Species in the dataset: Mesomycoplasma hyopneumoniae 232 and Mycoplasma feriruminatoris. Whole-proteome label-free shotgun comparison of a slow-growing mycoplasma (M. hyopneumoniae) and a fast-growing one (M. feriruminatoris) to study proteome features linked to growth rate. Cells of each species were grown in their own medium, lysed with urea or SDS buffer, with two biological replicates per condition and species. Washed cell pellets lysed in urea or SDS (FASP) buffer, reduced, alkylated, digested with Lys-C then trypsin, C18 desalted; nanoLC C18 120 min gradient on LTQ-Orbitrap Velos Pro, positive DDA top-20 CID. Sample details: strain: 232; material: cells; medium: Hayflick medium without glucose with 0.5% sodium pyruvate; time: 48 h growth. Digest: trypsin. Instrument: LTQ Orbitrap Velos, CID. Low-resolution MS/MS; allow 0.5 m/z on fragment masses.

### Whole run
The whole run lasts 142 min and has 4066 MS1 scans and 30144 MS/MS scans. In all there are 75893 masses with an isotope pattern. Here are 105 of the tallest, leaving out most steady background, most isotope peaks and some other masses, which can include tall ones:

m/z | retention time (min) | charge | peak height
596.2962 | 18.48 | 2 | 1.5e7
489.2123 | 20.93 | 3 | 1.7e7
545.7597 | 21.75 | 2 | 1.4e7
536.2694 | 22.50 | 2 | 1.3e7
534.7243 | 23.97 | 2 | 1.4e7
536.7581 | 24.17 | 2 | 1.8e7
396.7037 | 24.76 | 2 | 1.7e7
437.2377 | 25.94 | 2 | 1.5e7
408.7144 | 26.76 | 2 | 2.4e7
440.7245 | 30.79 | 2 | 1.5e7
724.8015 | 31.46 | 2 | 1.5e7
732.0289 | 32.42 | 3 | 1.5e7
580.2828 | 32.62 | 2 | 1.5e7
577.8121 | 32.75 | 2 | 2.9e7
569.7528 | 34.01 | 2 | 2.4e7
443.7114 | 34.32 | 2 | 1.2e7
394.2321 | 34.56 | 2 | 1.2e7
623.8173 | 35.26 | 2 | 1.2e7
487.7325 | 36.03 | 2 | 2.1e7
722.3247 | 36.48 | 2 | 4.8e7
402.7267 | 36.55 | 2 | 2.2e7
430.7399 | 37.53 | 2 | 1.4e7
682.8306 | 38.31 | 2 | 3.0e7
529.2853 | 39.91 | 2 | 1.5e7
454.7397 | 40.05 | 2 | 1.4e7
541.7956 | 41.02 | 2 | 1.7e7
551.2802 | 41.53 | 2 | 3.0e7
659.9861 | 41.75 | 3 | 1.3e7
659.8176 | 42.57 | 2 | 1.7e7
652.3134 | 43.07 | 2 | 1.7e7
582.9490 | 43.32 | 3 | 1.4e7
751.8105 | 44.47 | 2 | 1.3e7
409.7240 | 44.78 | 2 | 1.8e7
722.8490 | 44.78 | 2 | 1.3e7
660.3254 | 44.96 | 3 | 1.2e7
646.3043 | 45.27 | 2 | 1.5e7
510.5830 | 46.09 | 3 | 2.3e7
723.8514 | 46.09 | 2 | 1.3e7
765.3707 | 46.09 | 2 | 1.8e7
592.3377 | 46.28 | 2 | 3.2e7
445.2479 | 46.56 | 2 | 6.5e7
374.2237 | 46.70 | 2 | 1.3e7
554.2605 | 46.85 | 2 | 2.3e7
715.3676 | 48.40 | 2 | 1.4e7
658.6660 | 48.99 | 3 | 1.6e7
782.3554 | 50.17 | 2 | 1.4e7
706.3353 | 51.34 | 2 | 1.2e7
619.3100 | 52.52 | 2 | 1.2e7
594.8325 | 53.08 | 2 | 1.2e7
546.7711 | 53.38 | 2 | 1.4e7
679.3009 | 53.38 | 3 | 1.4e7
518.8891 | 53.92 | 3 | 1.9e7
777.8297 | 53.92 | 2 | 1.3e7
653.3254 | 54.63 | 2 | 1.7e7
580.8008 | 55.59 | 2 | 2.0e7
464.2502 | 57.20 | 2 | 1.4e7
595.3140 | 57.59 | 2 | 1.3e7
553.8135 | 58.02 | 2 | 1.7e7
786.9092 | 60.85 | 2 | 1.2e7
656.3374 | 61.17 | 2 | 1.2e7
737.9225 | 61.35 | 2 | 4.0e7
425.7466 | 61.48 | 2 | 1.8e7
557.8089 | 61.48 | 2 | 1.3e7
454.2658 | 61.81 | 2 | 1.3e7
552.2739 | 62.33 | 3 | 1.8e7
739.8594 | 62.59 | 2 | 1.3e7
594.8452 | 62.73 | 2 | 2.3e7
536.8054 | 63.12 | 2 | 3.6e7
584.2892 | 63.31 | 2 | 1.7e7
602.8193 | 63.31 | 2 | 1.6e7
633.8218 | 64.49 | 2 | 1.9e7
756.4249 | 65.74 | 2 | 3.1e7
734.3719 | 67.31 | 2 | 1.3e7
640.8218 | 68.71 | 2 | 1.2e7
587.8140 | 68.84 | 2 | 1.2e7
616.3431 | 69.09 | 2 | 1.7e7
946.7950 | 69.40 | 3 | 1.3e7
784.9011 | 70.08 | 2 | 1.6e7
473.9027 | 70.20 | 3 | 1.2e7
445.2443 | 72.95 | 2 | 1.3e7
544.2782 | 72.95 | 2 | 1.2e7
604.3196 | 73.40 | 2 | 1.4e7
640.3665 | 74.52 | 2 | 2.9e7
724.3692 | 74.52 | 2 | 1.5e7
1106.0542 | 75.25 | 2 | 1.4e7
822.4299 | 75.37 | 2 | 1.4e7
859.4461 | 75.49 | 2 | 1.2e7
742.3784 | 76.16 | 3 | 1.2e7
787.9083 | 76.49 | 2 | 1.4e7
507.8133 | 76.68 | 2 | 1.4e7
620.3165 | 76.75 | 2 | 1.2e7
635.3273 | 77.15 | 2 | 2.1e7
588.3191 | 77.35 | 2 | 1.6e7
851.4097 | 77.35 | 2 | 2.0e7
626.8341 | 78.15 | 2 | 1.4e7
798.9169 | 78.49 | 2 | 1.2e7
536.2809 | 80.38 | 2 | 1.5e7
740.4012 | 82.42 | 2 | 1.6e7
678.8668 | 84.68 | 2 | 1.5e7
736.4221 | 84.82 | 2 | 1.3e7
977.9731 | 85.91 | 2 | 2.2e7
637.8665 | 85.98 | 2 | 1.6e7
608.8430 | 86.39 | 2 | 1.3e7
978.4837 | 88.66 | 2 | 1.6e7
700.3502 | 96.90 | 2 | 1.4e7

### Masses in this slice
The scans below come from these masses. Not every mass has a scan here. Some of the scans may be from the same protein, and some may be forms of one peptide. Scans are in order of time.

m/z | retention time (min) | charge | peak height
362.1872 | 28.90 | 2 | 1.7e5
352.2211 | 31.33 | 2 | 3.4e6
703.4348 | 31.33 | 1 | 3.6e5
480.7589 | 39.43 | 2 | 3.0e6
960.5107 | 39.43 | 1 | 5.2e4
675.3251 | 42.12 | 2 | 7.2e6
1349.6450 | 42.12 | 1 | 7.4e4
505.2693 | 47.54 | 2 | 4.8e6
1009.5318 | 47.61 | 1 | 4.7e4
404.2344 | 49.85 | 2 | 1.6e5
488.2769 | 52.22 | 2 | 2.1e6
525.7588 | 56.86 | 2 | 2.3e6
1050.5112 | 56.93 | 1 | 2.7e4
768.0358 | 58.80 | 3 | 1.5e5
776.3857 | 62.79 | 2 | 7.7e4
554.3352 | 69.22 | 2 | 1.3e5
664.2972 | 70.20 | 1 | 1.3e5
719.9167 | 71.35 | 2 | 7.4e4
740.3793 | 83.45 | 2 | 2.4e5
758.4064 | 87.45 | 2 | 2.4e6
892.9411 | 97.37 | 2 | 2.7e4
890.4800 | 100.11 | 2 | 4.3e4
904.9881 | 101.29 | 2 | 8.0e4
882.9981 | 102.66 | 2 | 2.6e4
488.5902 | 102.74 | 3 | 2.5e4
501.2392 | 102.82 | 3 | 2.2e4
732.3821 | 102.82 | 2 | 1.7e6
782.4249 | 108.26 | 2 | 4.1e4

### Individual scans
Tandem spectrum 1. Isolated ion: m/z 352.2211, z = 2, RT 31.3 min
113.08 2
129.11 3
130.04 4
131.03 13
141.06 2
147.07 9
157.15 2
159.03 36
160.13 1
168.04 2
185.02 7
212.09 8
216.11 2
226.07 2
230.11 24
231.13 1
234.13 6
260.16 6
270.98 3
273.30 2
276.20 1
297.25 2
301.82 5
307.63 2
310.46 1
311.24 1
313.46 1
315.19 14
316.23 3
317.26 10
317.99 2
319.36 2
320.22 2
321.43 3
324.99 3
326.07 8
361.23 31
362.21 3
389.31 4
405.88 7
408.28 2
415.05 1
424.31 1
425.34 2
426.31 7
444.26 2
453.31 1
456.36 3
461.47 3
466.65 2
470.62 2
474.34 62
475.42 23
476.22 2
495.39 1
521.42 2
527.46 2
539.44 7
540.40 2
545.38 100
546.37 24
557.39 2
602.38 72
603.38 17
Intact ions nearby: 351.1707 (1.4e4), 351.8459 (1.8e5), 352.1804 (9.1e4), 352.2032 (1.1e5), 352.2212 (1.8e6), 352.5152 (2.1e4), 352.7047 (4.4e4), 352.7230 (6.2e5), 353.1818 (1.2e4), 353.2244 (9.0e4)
Putative IDs:
#1 TGAITIK, almost certain
Protein: Elongation factor P (efp, Q600M5, Mesomycoplasma hyopneumoniae)
Ions assigned: y1-18 = 129.11, y1-17 = 130.04, a2 = 131.03, y1 = 147.07, b2 = 159.03, b3-18 = 212.09, b3 = 230.11, y2 = 260.16, y5(2+) = 273.30, y6(2+) = 301.82, a4 = 315.19, y3 = 361.23, y3 isotope = 362.21, b5-18 = 426.31, b5 = 444.26, y4-18 = 456.36, y4 = 474.34, y4 isotope = 475.42, y5 = 545.38, y5 isotope = 546.37, b6 = 557.39, y6 = 602.38, y6 isotope = 603.38

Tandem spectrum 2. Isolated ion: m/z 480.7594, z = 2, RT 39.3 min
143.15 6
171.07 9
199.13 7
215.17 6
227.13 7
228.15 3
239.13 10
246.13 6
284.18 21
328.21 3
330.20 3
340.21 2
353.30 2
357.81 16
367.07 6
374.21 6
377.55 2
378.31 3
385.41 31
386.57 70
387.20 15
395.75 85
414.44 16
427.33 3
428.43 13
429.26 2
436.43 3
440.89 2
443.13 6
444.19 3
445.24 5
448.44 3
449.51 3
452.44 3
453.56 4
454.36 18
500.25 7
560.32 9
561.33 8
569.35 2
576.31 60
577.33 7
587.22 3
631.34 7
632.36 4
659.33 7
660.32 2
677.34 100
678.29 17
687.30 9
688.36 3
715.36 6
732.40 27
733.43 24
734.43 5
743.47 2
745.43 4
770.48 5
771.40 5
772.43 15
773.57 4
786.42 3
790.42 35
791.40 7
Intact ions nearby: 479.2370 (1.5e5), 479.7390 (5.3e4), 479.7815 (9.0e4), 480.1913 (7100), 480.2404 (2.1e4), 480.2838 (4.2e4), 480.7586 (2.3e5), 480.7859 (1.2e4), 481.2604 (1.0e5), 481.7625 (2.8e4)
Putative IDs:
#1 GLLTDSQAR, almost certain
Protein: Small ribosomal subunit protein uS8 (rpsH, Q601K0, Mesomycoplasma hyopneumoniae)
Ions assigned: a2 = 143.15, b2 = 171.07, y2 = 246.13, b3 = 284.18, y3 = 374.21, b4 = 385.41, y7(2+) = 395.75, b5 = 500.25, b6-18 = 569.35, y5 = 576.31, y5 isotope = 577.33, b6 = 587.22, y6-18 = 659.33, y6 = 677.34, y6 isotope = 678.29, b7 = 715.36, y7-18 = 772.43, y7-18 isotope = 773.57, b8 = 786.42, y7 = 790.42, y7 isotope = 791.40

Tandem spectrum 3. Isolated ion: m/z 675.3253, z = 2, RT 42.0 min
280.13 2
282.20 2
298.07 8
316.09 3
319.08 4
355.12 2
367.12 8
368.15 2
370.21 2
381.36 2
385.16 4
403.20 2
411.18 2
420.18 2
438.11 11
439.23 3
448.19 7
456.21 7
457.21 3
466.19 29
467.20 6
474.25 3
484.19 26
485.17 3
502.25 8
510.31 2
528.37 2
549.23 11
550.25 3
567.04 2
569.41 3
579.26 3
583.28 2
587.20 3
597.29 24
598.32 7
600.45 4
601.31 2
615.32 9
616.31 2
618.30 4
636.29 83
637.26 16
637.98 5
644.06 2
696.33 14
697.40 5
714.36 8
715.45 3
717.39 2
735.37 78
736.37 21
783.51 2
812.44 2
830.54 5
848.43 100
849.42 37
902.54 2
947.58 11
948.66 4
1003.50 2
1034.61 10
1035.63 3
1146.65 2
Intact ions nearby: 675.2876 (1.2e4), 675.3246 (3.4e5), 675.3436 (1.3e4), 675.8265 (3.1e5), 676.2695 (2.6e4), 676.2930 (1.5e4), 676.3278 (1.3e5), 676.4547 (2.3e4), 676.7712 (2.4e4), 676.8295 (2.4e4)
Putative IDs:
#1 EGESVIVSTEDGK, almost certain
Protein: Elongation factor P (efp, Q600M5, Mesomycoplasma hyopneumoniae)
Ions assigned: b3-18 = 298.07, b3 = 316.09, y3 = 319.08, b4-18 = 385.16, b4 = 403.20, y4 = 448.19, b5-18 = 484.19, b5 = 502.25, y5 = 549.23, y5 isotope = 550.25, b6-18 = 597.29, b6-18 isotope = 598.32, b6 = 615.32, b6 isotope = 616.31, y6-18 = 618.30, y6 = 636.29, y6 isotope = 637.26, b7-18 = 696.33, b7-18 isotope = 697.40, b7 = 714.36, b7 isotope = 715.45, y7-18 = 717.39, y7 = 735.37, y7 isotope = 736.37, b8-18 = 783.51, y8 = 848.43, y8 isotope = 849.42, b9 = 902.54, y9 = 947.58, y9 isotope = 948.66, y10 = 1034.61, y10 isotope = 1035.63

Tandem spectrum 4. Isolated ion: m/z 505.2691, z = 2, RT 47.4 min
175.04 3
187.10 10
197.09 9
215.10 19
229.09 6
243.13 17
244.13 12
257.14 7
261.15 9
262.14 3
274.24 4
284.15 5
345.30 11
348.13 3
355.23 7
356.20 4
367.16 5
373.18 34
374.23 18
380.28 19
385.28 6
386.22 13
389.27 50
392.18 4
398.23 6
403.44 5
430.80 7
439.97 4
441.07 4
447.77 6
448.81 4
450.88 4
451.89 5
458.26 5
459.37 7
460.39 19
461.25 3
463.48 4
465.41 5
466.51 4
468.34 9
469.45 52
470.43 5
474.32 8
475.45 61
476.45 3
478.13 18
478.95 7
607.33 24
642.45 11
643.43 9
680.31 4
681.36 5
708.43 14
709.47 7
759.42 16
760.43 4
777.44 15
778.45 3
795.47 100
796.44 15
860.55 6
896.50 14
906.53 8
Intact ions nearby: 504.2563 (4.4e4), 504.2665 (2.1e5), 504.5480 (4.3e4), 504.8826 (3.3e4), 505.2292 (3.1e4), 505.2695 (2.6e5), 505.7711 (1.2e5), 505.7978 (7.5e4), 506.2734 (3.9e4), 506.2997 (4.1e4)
Putative IDs:
#1 ITSTFDAVR, almost certain
Protein: Elongation factor P (efp, Q600M5, Mesomycoplasma hyopneumoniae)
Ions assigned: y1 = 175.04, a2 = 187.10, b2-18 = 197.09, b2 = 215.10, y2-17 = 257.14, b3-18 = 284.15, y3 = 345.30, b4-18 = 385.28, y7-18(2+) = 389.27, y7(2+) = 398.23, y4 = 460.39, y4 isotope = 461.25, y5 = 607.33, y6 = 708.43, y6 isotope = 709.47, y7-18 = 777.44, y7 = 795.47, y7 isotope = 796.44, y8 = 896.50

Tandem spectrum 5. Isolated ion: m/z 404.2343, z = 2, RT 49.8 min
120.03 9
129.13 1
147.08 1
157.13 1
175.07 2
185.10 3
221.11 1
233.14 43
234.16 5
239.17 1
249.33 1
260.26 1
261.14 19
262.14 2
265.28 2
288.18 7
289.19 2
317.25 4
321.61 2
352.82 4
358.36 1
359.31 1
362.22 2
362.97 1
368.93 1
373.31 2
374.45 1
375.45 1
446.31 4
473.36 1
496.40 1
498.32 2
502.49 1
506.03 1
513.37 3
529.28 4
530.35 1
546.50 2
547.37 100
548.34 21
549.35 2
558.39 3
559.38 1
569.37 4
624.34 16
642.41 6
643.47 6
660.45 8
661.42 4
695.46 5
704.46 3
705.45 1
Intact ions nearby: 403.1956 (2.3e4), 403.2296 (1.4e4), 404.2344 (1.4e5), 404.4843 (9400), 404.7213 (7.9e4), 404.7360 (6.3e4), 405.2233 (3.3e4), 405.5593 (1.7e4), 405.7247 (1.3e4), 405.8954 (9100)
Putative IDs:
#1 FLTEGIK, almost certain
Protein: Elongation factor P (efp, Q600M5, Mesomycoplasma hyopneumoniae)
Ions assigned: a2 = 233.14, b2 = 261.14, y3 = 317.25, b3 = 362.22, y4 = 446.31, y5-18 = 529.28, y5 = 547.37, b5 = 548.34, b5 isotope = 549.35, y6-18 = 642.41, y6 = 660.45, b6 = 661.42

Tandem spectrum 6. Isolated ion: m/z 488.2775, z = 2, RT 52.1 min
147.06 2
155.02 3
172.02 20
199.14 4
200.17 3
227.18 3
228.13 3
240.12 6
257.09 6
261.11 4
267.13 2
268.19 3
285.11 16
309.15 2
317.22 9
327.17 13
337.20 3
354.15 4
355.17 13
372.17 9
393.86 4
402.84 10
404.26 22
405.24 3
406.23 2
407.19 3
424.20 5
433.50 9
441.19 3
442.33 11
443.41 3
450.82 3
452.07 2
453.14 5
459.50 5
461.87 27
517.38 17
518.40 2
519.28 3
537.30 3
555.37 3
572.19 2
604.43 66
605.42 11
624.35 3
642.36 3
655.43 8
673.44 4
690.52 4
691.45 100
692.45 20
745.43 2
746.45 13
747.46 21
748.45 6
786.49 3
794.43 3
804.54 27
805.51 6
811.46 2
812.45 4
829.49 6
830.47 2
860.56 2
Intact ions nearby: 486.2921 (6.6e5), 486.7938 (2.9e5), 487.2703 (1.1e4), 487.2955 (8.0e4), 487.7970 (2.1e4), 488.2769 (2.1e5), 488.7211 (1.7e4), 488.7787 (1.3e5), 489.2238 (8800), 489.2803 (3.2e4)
Putative IDs:
#1 GNLSSISGLK, almost certain
Protein: Small ribosomal subunit protein uS8 (rpsH, Q601K0, Mesomycoplasma hyopneumoniae)
Ions assigned: y1 = 147.06, b2-17 = 155.02, b2 = 172.02, a3 = 257.09, b3-18 = 267.13, b3-17 = 268.19, b3 = 285.11, y3 = 317.22, b4-18 = 354.15, b4-17 = 355.17, b4 = 372.17, y8(2+) = 402.84, y4 = 404.26, y4 isotope = 405.24, b5-18 = 441.19, y5 = 517.38, y5 isotope = 518.40, b6-17 = 555.37, y6 = 604.43, y6 isotope = 605.42, b7-17 = 642.36, y7-18 = 673.44, y7 = 691.45, y7 isotope = 692.45, y8-18 = 786.49, y8 = 804.54, y8 isotope = 805.51, b9-18 = 811.46, b9-17 = 812.45, b9 = 829.49, b9 isotope = 830.47

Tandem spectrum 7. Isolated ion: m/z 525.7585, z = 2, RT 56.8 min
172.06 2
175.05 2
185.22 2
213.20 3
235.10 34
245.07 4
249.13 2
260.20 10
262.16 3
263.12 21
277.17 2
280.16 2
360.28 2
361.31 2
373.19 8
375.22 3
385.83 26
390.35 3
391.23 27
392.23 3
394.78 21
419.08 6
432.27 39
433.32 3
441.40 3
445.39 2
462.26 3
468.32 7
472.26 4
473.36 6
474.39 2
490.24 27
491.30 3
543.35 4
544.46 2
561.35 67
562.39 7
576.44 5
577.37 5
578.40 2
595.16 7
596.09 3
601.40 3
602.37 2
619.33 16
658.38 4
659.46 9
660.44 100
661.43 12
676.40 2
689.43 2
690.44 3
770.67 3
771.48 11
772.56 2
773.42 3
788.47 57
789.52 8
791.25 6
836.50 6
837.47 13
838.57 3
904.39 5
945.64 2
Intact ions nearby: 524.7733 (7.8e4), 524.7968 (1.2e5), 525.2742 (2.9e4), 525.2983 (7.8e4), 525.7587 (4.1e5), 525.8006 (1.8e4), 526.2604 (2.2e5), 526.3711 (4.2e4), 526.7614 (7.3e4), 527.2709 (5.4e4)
Putative IDs:
#1 DFQVEGDLK, almost certain
Protein: Small ribosomal subunit protein uS8 (rpsH, Q601K0, Mesomycoplasma hyopneumoniae)
Ions assigned: a2 = 235.10, b2-18 = 245.07, y2 = 260.20, b2 = 263.12, b3-18 = 373.19, y3 = 375.22, y7-18(2+) = 385.83, b3 = 391.23, b3 isotope = 392.23, y7(2+) = 394.78, y4 = 432.27, y4 isotope = 433.32, a4 = 462.26, y8(2+) = 468.32, b4-18 = 472.26, b4 = 490.24, b4 isotope = 491.30, y5-18 = 543.35, y5 = 561.35, y5 isotope = 562.39, b5-18 = 601.40, b5 = 619.33, b6-18 = 658.38, y6 = 660.44, y6 isotope = 661.43, b6 = 676.40, y7-17 = 771.48, y7-17 isotope = 772.56, b7-18 = 773.42, y7 = 788.47, y7 isotope = 789.52, b8 = 904.39

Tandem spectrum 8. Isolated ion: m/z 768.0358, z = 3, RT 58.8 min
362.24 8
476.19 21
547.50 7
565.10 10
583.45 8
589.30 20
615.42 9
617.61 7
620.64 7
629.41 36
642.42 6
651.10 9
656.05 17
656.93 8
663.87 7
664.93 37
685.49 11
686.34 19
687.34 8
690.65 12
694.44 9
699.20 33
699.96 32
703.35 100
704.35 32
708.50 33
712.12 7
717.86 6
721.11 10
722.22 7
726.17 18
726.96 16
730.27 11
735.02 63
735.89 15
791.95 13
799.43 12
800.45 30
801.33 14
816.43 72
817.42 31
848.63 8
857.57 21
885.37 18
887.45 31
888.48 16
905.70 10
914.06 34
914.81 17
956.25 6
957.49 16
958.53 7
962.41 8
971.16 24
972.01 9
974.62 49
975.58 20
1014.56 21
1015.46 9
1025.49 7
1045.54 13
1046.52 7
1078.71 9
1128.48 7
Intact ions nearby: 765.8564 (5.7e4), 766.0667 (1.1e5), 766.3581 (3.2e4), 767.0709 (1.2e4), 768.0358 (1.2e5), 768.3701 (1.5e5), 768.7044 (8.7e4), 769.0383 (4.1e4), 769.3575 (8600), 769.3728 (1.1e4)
Putative IDs:
#1 YVENHEIENEASAININSQK, almost certain
Protein: ABC transporter ATP binding protein (mglA, Q600Y4, Mesomycoplasma hyopneumoniae)
Ions assigned: y3 = 362.24, y4 = 476.19, y5 = 589.30, b10(2+) = 629.41, b11(2+) = 664.93, y6-17 = 686.34, y6-17 isotope = 687.34, y6 = 703.35, y6 isotope = 704.35, b12(2+) = 708.50, b13-18(2+) = 735.02, y7-17 = 799.43, b14(2+) = 800.45, y7 = 816.43, y7 isotope = 817.42, b15(2+) = 857.57, b7 = 885.37, y8 = 887.45, y8 isotope = 888.48, b16(2+) = 914.06, y17(2+) = 956.25, y9-17 = 957.49, y9-17 isotope = 958.53, b17(2+) = 971.16, y9 = 974.62, y9 isotope = 975.58, b18(2+) or b8 = 1014.56, y10 = 1045.54, y10 isotope = 1046.52, b19(2+) = 1078.71, b9 = 1128.48

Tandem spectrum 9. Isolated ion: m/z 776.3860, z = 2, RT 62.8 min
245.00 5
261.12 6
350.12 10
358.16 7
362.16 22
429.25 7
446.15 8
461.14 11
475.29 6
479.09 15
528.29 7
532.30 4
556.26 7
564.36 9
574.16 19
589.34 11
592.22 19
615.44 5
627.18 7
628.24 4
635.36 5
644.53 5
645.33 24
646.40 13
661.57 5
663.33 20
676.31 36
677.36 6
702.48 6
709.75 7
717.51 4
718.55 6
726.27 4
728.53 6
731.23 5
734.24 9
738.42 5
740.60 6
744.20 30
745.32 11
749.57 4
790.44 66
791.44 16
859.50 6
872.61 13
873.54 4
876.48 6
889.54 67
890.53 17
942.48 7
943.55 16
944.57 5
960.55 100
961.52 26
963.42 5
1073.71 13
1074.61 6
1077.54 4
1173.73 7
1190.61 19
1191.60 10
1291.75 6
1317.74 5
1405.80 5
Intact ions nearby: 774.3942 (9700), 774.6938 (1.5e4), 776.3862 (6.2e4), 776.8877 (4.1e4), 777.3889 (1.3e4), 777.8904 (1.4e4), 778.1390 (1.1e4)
Putative IDs:
#1 SFDEIAVNSNITNK, almost certain
Protein: ABC transporter ATP binding protein (mglA, Q600Y4, Mesomycoplasma hyopneumoniae)
Ions assigned: y2 = 261.12, b3 = 350.12, y3 = 362.16, b4-18 = 461.14, y4 = 475.29, b4 = 479.09, a5 = 564.36, b5-18 = 574.16, y5 = 589.34, b5 = 592.22, a6 = 635.36, b6-18 = 645.33, b6-18 isotope = 646.40, b6 = 663.33, y6 = 676.31, y6 isotope = 677.36, y7 = 790.44, y7 isotope = 791.44, b8-17 = 859.50, b8 = 876.48, y8 = 889.54, y8 isotope = 890.53, y9-18 = 942.48, y9-17 = 943.55, y9-17 isotope = 944.57, y9 = 960.55, y9 isotope = 961.52, b9 = 963.42, y10 = 1073.71, y10 isotope = 1074.61, b10 = 1077.54, b11 = 1190.61, b11 isotope = 1191.60, b12 = 1291.75, y12 = 1317.74, b13 = 1405.80

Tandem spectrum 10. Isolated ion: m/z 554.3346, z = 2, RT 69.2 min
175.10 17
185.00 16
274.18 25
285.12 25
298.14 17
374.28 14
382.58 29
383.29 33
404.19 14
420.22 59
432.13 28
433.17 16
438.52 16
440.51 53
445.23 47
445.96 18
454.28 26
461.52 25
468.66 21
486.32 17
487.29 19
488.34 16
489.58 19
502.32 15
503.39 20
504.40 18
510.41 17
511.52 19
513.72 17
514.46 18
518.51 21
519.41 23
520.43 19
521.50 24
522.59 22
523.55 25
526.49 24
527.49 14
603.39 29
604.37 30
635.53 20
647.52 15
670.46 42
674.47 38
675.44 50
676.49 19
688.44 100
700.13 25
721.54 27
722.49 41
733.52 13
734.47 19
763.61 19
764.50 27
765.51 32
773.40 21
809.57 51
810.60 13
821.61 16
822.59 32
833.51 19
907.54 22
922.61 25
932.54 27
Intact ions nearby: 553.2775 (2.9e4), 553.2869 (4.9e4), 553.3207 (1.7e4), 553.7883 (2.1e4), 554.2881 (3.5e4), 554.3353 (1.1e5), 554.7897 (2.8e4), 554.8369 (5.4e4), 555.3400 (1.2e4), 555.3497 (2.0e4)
Putative IDs: unassigned

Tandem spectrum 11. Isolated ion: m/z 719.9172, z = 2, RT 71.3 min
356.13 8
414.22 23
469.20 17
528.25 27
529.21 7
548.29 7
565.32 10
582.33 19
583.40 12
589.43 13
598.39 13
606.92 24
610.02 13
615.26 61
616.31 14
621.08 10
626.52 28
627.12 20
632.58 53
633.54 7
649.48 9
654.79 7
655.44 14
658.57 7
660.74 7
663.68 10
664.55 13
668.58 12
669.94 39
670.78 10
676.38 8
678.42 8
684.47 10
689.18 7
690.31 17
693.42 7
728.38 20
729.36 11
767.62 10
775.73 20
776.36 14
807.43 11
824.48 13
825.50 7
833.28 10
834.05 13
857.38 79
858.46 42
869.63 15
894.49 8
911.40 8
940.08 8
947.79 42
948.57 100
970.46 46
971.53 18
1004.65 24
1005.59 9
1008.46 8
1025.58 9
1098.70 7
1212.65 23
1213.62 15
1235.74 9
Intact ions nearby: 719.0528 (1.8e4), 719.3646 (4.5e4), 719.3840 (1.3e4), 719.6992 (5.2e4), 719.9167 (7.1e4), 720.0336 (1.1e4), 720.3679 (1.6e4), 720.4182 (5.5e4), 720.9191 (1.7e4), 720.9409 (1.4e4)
Putative IDs:
#1 IINQLEISNPIGK, almost certain
Protein: ABC transporter ATP binding protein (mglA, Q600Y4, Mesomycoplasma hyopneumoniae)
Ions assigned: y4 = 414.22, b4 = 469.20, y5 = 528.25, y5 isotope = 529.21, b5-17 = 565.32, b5 = 582.33, y11(2+) = 606.92, y6 = 615.26, y6 isotope = 616.31, b6-18 = 693.42, y7 = 728.38, y7 isotope = 729.36, b7-17 = 807.43, b7 = 824.48, b7 isotope = 825.50, y8 = 857.38, y8 isotope = 858.46, b8-17 = 894.49, b8 = 911.40, y9 = 970.46, y9 isotope = 971.53, b9-17 = 1008.46, b9 = 1025.58, y10 = 1098.70, y11 = 1212.65, y11 isotope = 1213.62, b11 = 1235.74

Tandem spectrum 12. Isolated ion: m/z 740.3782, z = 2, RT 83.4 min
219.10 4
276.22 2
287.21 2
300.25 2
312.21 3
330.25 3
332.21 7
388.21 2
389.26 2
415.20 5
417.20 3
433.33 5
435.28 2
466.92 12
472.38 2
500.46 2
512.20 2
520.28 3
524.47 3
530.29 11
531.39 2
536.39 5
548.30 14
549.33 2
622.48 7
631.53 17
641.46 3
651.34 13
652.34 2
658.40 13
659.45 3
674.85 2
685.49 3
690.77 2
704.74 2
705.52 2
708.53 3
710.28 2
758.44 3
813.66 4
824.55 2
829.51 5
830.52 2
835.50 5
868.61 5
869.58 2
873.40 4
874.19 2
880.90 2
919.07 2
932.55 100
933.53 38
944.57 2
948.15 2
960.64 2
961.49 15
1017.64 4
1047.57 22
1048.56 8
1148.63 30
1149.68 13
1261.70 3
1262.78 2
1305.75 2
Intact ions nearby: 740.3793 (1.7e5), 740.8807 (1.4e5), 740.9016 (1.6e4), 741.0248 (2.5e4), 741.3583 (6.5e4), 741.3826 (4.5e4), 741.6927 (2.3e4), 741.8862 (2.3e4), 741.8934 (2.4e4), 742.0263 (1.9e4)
Putative IDs:
#1 AFITDPIADM[Oxidation]LTR, almost certain
Protein: Small ribosomal subunit protein uS8 (rpsH, Q601K0, Mesomycoplasma hyopneumoniae)
Ions assigned: b2 = 219.10, y2 = 276.22, b3 = 332.21, y3 = 389.26, b4-18 = 415.20, b4 = 433.33, y8(2+) = 466.92, a5 = 520.28, y9(2+) = 524.47, b5-18 = 530.29, b5-18 isotope = 531.39, y4 = 536.39, b5 = 548.30, b5 isotope = 549.33, y11(2+) = 631.53, y5 = 651.34, y5 isotope = 652.34, b7 = 758.44, b8 = 829.51, b8 isotope = 830.52, y7 = 835.50, y8 = 932.55, y8 isotope = 933.53, b9 = 944.57, y9 = 1047.57, y9 isotope = 1048.56, y10 = 1148.63, y10 isotope = 1149.68, y11 = 1261.70, y11 isotope = 1262.78, b12 = 1305.75

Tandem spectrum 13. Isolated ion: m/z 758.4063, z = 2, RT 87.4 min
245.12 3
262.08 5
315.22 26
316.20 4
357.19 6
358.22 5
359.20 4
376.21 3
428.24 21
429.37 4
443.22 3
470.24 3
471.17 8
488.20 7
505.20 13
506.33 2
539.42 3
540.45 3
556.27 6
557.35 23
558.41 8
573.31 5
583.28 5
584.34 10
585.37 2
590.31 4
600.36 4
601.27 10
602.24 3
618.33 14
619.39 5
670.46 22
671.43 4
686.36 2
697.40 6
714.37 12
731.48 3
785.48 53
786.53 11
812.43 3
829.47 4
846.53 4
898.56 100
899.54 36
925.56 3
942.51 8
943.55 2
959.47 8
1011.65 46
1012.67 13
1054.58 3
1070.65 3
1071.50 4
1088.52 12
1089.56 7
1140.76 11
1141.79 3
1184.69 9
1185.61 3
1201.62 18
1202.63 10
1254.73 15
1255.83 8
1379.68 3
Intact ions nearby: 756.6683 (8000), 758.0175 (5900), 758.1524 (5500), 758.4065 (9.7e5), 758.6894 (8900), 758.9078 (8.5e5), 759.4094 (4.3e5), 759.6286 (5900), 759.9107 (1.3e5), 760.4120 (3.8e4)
Putative IDs:
#1 FNNEILDIELPAK, almost certain
Protein: Elongation factor P (efp, Q600M5, Mesomycoplasma hyopneumoniae)
Ions assigned: b2-17 = 245.12, b2 = 262.08, y3 = 315.22, b3 = 376.21, y4 = 428.24, y4 isotope = 429.37, b4-17 = 488.20, b4 = 505.20, y5-18 = 539.42, y5 = 557.35, y5 isotope = 558.41, a5 = 590.31, b5-18 = 600.36, b5-17 = 601.27, b5-17 isotope = 602.24, b5 = 618.33, b5 isotope = 619.39, y6 = 670.46, y6 isotope = 671.43, b6-17 = 714.37, b6 = 731.48, y7 = 785.48, y7 isotope = 786.53, b7-17 = 829.47, b7 = 846.53, y8 = 898.56, y8 isotope = 899.54, b8-17 = 942.51, b8-17 isotope = 943.55, b8 = 959.47, y9 = 1011.65, y9 isotope = 1012.67, b9-18 = 1070.65, b9-17 = 1071.50, b9 = 1088.52, b9 isotope = 1089.56, y10 = 1140.76, y10 isotope = 1141.79, b10-17 = 1184.69, b10-17 isotope = 1185.61, b10 = 1201.62, b10 isotope = 1202.63, y11 = 1254.73, y11 isotope = 1255.83

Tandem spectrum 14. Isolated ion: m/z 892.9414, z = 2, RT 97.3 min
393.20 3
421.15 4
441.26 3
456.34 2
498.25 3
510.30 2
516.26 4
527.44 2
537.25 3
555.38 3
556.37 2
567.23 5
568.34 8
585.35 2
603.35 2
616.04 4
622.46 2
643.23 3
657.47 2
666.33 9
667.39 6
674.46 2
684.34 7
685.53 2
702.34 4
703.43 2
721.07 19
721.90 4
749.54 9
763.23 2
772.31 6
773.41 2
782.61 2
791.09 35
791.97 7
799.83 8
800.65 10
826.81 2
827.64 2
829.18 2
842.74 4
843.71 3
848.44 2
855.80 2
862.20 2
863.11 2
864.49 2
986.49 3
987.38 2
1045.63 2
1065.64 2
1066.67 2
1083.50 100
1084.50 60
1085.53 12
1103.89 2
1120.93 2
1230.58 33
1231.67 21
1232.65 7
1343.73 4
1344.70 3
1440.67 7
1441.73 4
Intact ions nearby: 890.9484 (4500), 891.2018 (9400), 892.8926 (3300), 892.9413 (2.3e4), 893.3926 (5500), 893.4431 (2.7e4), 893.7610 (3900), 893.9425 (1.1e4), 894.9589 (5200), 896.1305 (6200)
Putative IDs:
#1 VSTGPIFPVDESDFFK, almost certain
Protein: ABC transporter ATP binding protein (mglA, Q600Y4, Mesomycoplasma hyopneumoniae)
Ions assigned: y3 = 441.26, b6-18 = 537.25, b6 = 555.38, y5 = 643.23, a7 = 674.46, b7-18 = 684.34, b7-18 isotope = 685.53, b7 = 702.34, b7 isotope = 703.43, y12(2+) = 721.07, y13(2+) = 749.54, y6 = 772.31, y6 isotope = 773.41, y14-18(2+) = 791.09, y14(2+) = 799.83, y8 = 986.49, y8 isotope = 987.38, y9 = 1083.50, y9 isotope = 1084.50, y10 = 1230.58, y10 isotope = 1231.67, y11 = 1343.73, y12 = 1440.67, y12 isotope = 1441.73

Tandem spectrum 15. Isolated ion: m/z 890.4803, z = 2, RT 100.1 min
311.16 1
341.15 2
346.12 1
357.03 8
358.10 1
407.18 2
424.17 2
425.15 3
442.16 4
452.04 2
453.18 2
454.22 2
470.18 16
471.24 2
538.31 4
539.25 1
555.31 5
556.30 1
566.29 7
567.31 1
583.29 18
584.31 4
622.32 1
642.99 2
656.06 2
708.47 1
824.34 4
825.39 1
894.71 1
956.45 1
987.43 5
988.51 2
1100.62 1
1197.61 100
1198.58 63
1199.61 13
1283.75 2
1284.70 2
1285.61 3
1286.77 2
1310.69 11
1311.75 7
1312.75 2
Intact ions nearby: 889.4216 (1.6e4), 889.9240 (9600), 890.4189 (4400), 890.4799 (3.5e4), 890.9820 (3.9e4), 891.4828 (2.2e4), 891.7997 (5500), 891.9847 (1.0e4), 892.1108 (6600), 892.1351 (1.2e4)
Putative IDs:
#1 IENIIPIYSDLQSFK, almost certain
Protein: ABC transporter ATP binding protein (mglA, Q600Y4, Mesomycoplasma hyopneumoniae)
Ions assigned: b3 = 357.03, b3 isotope = 358.10, a4 = 442.16, b4-17 = 453.18, b4 = 470.18, b4 isotope = 471.24, a5 = 555.31, b5-17 = 566.29, b5-17 isotope = 567.31, b5 = 583.29, b5 isotope = 584.31, y5 = 622.32, y7 = 824.34, y7 isotope = 825.39, b8 = 956.45, y8 = 987.43, y8 isotope = 988.51, y10 = 1197.61, y10 isotope = 1198.58, y11 = 1310.69, y11 isotope = 1311.75

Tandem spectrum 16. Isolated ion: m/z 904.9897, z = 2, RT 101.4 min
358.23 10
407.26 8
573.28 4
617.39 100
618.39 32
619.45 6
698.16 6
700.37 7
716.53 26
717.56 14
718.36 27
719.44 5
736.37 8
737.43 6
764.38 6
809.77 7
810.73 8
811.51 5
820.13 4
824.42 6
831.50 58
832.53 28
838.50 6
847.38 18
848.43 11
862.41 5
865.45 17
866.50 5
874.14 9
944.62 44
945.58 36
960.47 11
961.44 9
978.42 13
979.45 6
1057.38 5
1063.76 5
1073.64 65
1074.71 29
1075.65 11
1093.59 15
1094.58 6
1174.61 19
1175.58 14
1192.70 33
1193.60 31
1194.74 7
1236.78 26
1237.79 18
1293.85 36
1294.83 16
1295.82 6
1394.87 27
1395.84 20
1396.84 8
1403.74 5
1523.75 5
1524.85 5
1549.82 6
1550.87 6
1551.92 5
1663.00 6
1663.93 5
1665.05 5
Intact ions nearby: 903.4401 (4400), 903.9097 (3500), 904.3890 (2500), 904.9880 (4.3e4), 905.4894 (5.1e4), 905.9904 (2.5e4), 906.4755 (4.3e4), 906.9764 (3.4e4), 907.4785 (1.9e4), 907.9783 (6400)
Putative IDs:
#1 ATLETGYEIDVPLFIK, almost certain
Protein: Elongation factor P (efp, Q600M5, Mesomycoplasma hyopneumoniae)
Ions assigned: y3 = 407.26, b6 = 573.28, y5 = 617.39, y5 isotope = 618.39, y12(2+) = 698.16, y6 = 716.53, y6 isotope = 717.56, b7-18 = 718.36, b7-18 isotope = 719.44, b7 = 736.37, y7 = 831.50, y7 isotope = 832.53, b8-18 = 847.38, b8-18 isotope = 848.43, b8 = 865.45, b8 isotope = 866.50, y8 = 944.62, b9-18 = 960.47, b9-18 isotope = 961.44, b9 = 978.42, b9 isotope = 979.45, y9 = 1073.64, y9 isotope = 1074.71, b10 = 1093.59, b10 isotope = 1094.58, b11-18 = 1174.61, b11-18 isotope = 1175.58, b11 = 1192.70, b11 isotope = 1193.60, y10 = 1236.78, y10 isotope = 1237.79, y11 = 1293.85, y11 isotope = 1294.83, y12 = 1394.87, y12 isotope = 1395.84, y13 = 1523.75, y13 isotope = 1524.85, b14 = 1549.82, b14 isotope = 1550.87, b15 = 1663.00, b15 isotope = 1663.93

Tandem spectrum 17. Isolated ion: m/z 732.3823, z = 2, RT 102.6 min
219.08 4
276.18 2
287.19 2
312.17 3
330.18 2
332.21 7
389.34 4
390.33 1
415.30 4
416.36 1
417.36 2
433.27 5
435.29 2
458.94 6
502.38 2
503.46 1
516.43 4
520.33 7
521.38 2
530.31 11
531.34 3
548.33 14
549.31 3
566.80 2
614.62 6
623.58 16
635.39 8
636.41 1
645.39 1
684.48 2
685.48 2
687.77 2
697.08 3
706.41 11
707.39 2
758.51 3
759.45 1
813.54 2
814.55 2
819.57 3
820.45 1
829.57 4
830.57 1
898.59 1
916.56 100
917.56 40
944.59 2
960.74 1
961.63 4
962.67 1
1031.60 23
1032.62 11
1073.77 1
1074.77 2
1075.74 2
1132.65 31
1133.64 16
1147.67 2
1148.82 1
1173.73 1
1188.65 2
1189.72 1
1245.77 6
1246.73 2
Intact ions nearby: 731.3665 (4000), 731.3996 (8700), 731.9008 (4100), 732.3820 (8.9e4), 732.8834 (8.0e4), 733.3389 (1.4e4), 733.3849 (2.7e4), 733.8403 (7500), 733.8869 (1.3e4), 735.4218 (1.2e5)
Compared with scan 12, this peptide measures about 15.99 Da lighter. Recurring here: scan 12's b2, b3, b4, b5, b7, b8 and y3. Shifted by that mass, divided by the ion's charge: scan 12's y5 to 635.39, y7 to 819.57, y8 to 916.56, y8(2+) to 458.94, y9 to 1031.60.
Putative IDs:
#1 AFITDPIADMLTR, almost certain
Protein: Small ribosomal subunit protein uS8 (rpsH, Q601K0, Mesomycoplasma hyopneumoniae)
Ions assigned: b2 = 219.08, b3 = 332.21, y3 = 389.34, b4-18 = 415.30, b4-18 isotope = 416.36, b4 = 433.27, y8(2+) = 458.94, y9(2+) = 516.43, b5-18 = 530.31, b5 = 548.33, b5 isotope = 549.31, y11(2+) = 623.58, y5 = 635.39, y5 isotope = 636.41, b6 = 645.39, y12(2+) = 697.08, y6 = 706.41, y6 isotope = 707.39, b7 = 758.51, b7 isotope = 759.45, y7 = 819.57, y7 isotope = 820.45, b8 = 829.57, b8 isotope = 830.57, y8 = 916.56, y8 isotope = 917.56, y9 = 1031.60, y9 isotope = 1032.62, y10 = 1132.65, y10 isotope = 1133.64, b11 = 1188.65, b11 isotope = 1189.72, y11 = 1245.77, y11 isotope = 1246.73

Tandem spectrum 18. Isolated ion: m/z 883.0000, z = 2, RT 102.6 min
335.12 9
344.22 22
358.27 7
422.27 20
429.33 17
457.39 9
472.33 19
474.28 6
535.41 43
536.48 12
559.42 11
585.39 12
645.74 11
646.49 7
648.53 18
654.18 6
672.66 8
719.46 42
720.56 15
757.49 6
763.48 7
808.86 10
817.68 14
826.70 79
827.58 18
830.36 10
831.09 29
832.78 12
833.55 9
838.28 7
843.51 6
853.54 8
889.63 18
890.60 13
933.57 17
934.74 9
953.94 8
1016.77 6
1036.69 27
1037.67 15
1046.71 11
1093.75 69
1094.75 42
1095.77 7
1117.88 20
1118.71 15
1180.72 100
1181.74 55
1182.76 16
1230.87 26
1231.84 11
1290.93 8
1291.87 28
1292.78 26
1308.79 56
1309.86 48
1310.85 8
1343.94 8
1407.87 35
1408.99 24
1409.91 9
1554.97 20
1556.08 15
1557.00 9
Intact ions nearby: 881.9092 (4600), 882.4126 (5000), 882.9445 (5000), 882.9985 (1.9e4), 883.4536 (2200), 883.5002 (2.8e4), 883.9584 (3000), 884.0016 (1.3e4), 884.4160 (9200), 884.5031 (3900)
Putative IDs:
#1 IPFVQSGFGIAILSTSK, almost certain
Protein: Small ribosomal subunit protein uS8 (rpsH, Q601K0, Mesomycoplasma hyopneumoniae)
Ions assigned: b3 = 358.27, y4 = 422.27, a4 = 429.33, b4 = 457.39, y5 = 535.41, y5 isotope = 536.48, b5 = 585.39, y6 = 648.53, y7 = 719.46, y7 isotope = 720.56, y16-18(2+) = 817.68, y16(2+) = 826.70, y9 = 889.63, y9 isotope = 890.60, b9 = 933.57, b9 isotope = 934.74, y10 = 1036.69, y10 isotope = 1037.67, b10 = 1046.71, y11 = 1093.75, y11 isotope = 1094.75, y12 = 1180.72, y12 isotope = 1181.74, b12 = 1230.87, b12 isotope = 1231.84, y13-17 = 1291.87, y13-17 isotope = 1292.78, y13 = 1308.79, y13 isotope = 1309.86, b13 = 1343.94, y14 = 1407.87, y14 isotope = 1408.99, y15 = 1554.97, y15 isotope = 1556.08

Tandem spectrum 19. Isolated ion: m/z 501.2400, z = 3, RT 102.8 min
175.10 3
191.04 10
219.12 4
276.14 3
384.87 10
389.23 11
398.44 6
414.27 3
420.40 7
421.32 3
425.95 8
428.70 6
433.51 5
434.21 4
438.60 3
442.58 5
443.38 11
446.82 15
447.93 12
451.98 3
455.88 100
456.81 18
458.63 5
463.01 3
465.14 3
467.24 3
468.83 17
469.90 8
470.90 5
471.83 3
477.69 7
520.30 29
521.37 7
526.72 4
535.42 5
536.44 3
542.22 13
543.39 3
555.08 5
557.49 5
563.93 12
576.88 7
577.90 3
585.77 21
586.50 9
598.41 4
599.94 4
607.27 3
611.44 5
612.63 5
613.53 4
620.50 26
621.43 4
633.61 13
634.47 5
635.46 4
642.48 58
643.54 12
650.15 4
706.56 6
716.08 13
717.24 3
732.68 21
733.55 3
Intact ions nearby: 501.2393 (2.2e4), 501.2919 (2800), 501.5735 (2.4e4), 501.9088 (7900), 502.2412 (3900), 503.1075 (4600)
Compared with scan 17, this peptide measures about 37.95 Da heavier. Shared peaks include that scan's b2 and y3. Shifted by that mass, divided by the ion's charge: that scan's y11(2+) to 642.48, y12(2+) to 716.08.
Putative IDs:
#1 AFITDPIADMLTR and a calcium ion in place of two protons (+37.947 Da), position not fixed by the fragments, highly likely
Protein: Small ribosomal subunit protein uS8 (rpsH, Q601K0, Mesomycoplasma hyopneumoniae)
Ions assigned: y1 = 175.10, a2 = 191.04, b2 = 219.12, y2 = 276.14, y3 = 389.23, y4 = 520.30, y4 isotope = 521.37, y10(2+) = 585.77, y11(2+) = 642.48, y12(2+) = 716.08

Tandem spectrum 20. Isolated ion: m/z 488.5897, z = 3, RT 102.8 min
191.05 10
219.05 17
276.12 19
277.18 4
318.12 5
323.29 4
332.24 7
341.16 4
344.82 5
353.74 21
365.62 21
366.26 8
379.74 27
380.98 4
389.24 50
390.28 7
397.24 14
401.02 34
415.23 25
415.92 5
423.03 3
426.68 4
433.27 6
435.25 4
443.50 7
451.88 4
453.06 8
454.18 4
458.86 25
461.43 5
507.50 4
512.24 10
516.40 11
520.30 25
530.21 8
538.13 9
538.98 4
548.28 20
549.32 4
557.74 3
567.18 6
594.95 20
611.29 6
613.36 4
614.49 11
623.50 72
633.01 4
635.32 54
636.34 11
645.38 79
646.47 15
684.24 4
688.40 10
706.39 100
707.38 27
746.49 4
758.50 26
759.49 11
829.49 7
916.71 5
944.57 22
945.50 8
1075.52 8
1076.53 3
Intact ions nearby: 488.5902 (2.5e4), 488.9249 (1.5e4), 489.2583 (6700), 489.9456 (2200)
Same neutral mass as scan 17, at another charge and at about the same time. Recurring here: that scan's b7, b8, y3, y5, y6, y8(2+), y9(2+) and y11(2+).
Putative IDs:
#1 AFITDPIADMLTR, almost certain
Protein: Small ribosomal subunit protein uS8 (rpsH, Q601K0, Mesomycoplasma hyopneumoniae)
Ions assigned: a2 = 191.05, b2 = 219.05, y2 = 276.12, b6(2+) = 323.29, b3 = 332.24, y6(2+) = 353.74, b7(2+) = 379.74, y3 = 389.24, y3 isotope = 390.28, b4-18 or b8(2+) = 415.23, b4 = 433.27, y8(2+) = 458.86, y9(2+) = 516.40, y4 = 520.30, b10(2+) = 538.13, b5 = 548.28, b5 isotope = 549.32, y10-18(2+) = 557.74, b11(2+) = 594.95, y11-18(2+) = 614.49, y11(2+) = 623.50, y5 = 635.32, y5 isotope = 636.34, b6 or b12(2+) = 645.38, y6 = 706.39, y6 isotope = 707.38, b7 = 758.50, b7 isotope = 759.49, b8 = 829.49, b9 = 944.57, b9 isotope = 945.50, b10 = 1075.52, b10 isotope = 1076.53

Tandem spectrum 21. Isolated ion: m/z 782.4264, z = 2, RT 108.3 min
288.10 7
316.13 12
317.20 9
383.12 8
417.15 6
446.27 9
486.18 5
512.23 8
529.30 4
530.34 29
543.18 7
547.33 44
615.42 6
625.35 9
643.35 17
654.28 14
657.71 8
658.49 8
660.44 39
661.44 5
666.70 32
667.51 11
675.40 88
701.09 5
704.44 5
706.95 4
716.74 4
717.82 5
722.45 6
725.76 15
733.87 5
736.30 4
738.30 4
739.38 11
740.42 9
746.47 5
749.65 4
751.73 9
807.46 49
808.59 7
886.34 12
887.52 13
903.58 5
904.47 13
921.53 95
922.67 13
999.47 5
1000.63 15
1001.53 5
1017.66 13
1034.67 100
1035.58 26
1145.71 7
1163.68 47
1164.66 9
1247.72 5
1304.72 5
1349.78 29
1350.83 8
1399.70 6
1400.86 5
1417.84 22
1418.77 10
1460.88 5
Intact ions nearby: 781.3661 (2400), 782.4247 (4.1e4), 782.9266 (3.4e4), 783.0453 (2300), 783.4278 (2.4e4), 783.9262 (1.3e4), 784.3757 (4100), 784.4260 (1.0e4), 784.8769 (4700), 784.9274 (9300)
Relative to scan 5, this peptide measures about 756.38 Da heavier. Shared peaks include that scan's y4, y5 and y6. Moved by the same mass: that scan's b2 to 1017.66 (b8 here), b5 to 1304.72 (b11 here), b6 to 1417.84 (b12 here).
Putative IDs:
#1 ITWELNFLTEGIK, almost certain
Protein: Elongation factor P (efp, Q600M5, Mesomycoplasma hyopneumoniae)
Ions assigned: b3-18 = 383.12, y4 = 446.27, b4-18 = 512.23, y5-18 = 529.30, b4 = 530.34, y5 = 547.33, a5 = 615.42, b5-18 = 625.35, b5 = 643.35, y6 = 660.44, y6 isotope = 661.44, y11(2+) = 675.40, b6-18 = 739.38, y7 = 807.46, y7 isotope = 808.59, b7-17 = 887.52, y8-18 = 903.58, b7 = 904.47, y8 = 921.53, y8 isotope = 922.67, b8-18 = 999.47, b8-17 = 1000.63, b8-17 isotope = 1001.53, b8 = 1017.66, y9 = 1034.67, y9 isotope = 1035.58, y10-18 = 1145.71, y10 = 1163.68, y10 isotope = 1164.66, b10 = 1247.72, b11 = 1304.72, y11 = 1349.78, y11 isotope = 1350.83, b12-18 = 1399.70, b12 = 1417.84, b12 isotope = 1418.77

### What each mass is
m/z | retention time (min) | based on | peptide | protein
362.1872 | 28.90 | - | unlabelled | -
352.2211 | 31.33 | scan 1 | TGAITIK | efp
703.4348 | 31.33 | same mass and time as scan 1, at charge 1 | TGAITIK | efp
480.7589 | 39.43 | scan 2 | GLLTDSQAR | rpsH
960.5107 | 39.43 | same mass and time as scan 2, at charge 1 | GLLTDSQAR | rpsH
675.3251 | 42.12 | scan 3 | EGESVIVSTEDGK | efp
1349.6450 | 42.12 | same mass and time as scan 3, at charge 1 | EGESVIVSTEDGK | efp
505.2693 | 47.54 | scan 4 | ITSTFDAVR | efp
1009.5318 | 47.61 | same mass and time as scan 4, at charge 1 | ITSTFDAVR | efp
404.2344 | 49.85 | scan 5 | FLTEGIK | efp
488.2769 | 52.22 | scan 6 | GNLSSISGLK | rpsH
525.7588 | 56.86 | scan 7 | DFQVEGDLK | rpsH
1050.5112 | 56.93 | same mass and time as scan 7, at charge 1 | DFQVEGDLK | rpsH
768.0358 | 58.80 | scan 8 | YVENHEIENEASAININSQK | mglA
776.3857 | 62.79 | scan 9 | SFDEIAVNSNITNK | mglA
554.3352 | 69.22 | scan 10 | unlabelled | -
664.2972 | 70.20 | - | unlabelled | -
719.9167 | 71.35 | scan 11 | IINQLEISNPIGK | mglA
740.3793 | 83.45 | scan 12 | AFITDPIADM[Oxidation]LTR | rpsH
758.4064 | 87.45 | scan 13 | FNNEILDIELPAK | efp
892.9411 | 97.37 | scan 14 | VSTGPIFPVDESDFFK | mglA
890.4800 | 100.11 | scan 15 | IENIIPIYSDLQSFK | mglA
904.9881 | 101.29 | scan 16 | ATLETGYEIDVPLFIK | efp
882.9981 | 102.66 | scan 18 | IPFVQSGFGIAILSTSK | rpsH
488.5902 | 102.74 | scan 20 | AFITDPIADMLTR | rpsH
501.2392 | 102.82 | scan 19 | AFITDPIADMLTR with a calcium ion in place of two protons (+37.947 Da) (unlocalised) | rpsH
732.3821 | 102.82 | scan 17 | AFITDPIADMLTR | rpsH
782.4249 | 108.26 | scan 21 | ITWELNFLTEGIK | efp

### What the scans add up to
- Scans 1, 3, 4, 5, 13, 16 and 21: 7 peptides of Elongation factor P (efp, Q600M5, Mesomycoplasma hyopneumoniae). These scans cover residues 46-52, 98-110, 116-128, 133-141 and 152-180 of its 185 residues.
- Scans 2, 6, 7, 12, 17, 18, 19 and 20: 5 peptides of Small ribosomal subunit protein uS8 (rpsH, Q601K0, Mesomycoplasma hyopneumoniae). These scans cover residues 2-14, 49-57, 68-77 and 93-118 of its 131 residues.
- Scans 8, 9, 11, 14 and 15: 5 peptides of ABC transporter ATP binding protein (mglA, Q600Y4, Mesomycoplasma hyopneumoniae). These scans cover residues 101-120, 325-339, 347-362, 391-403 and 510-523 of its 760 residues.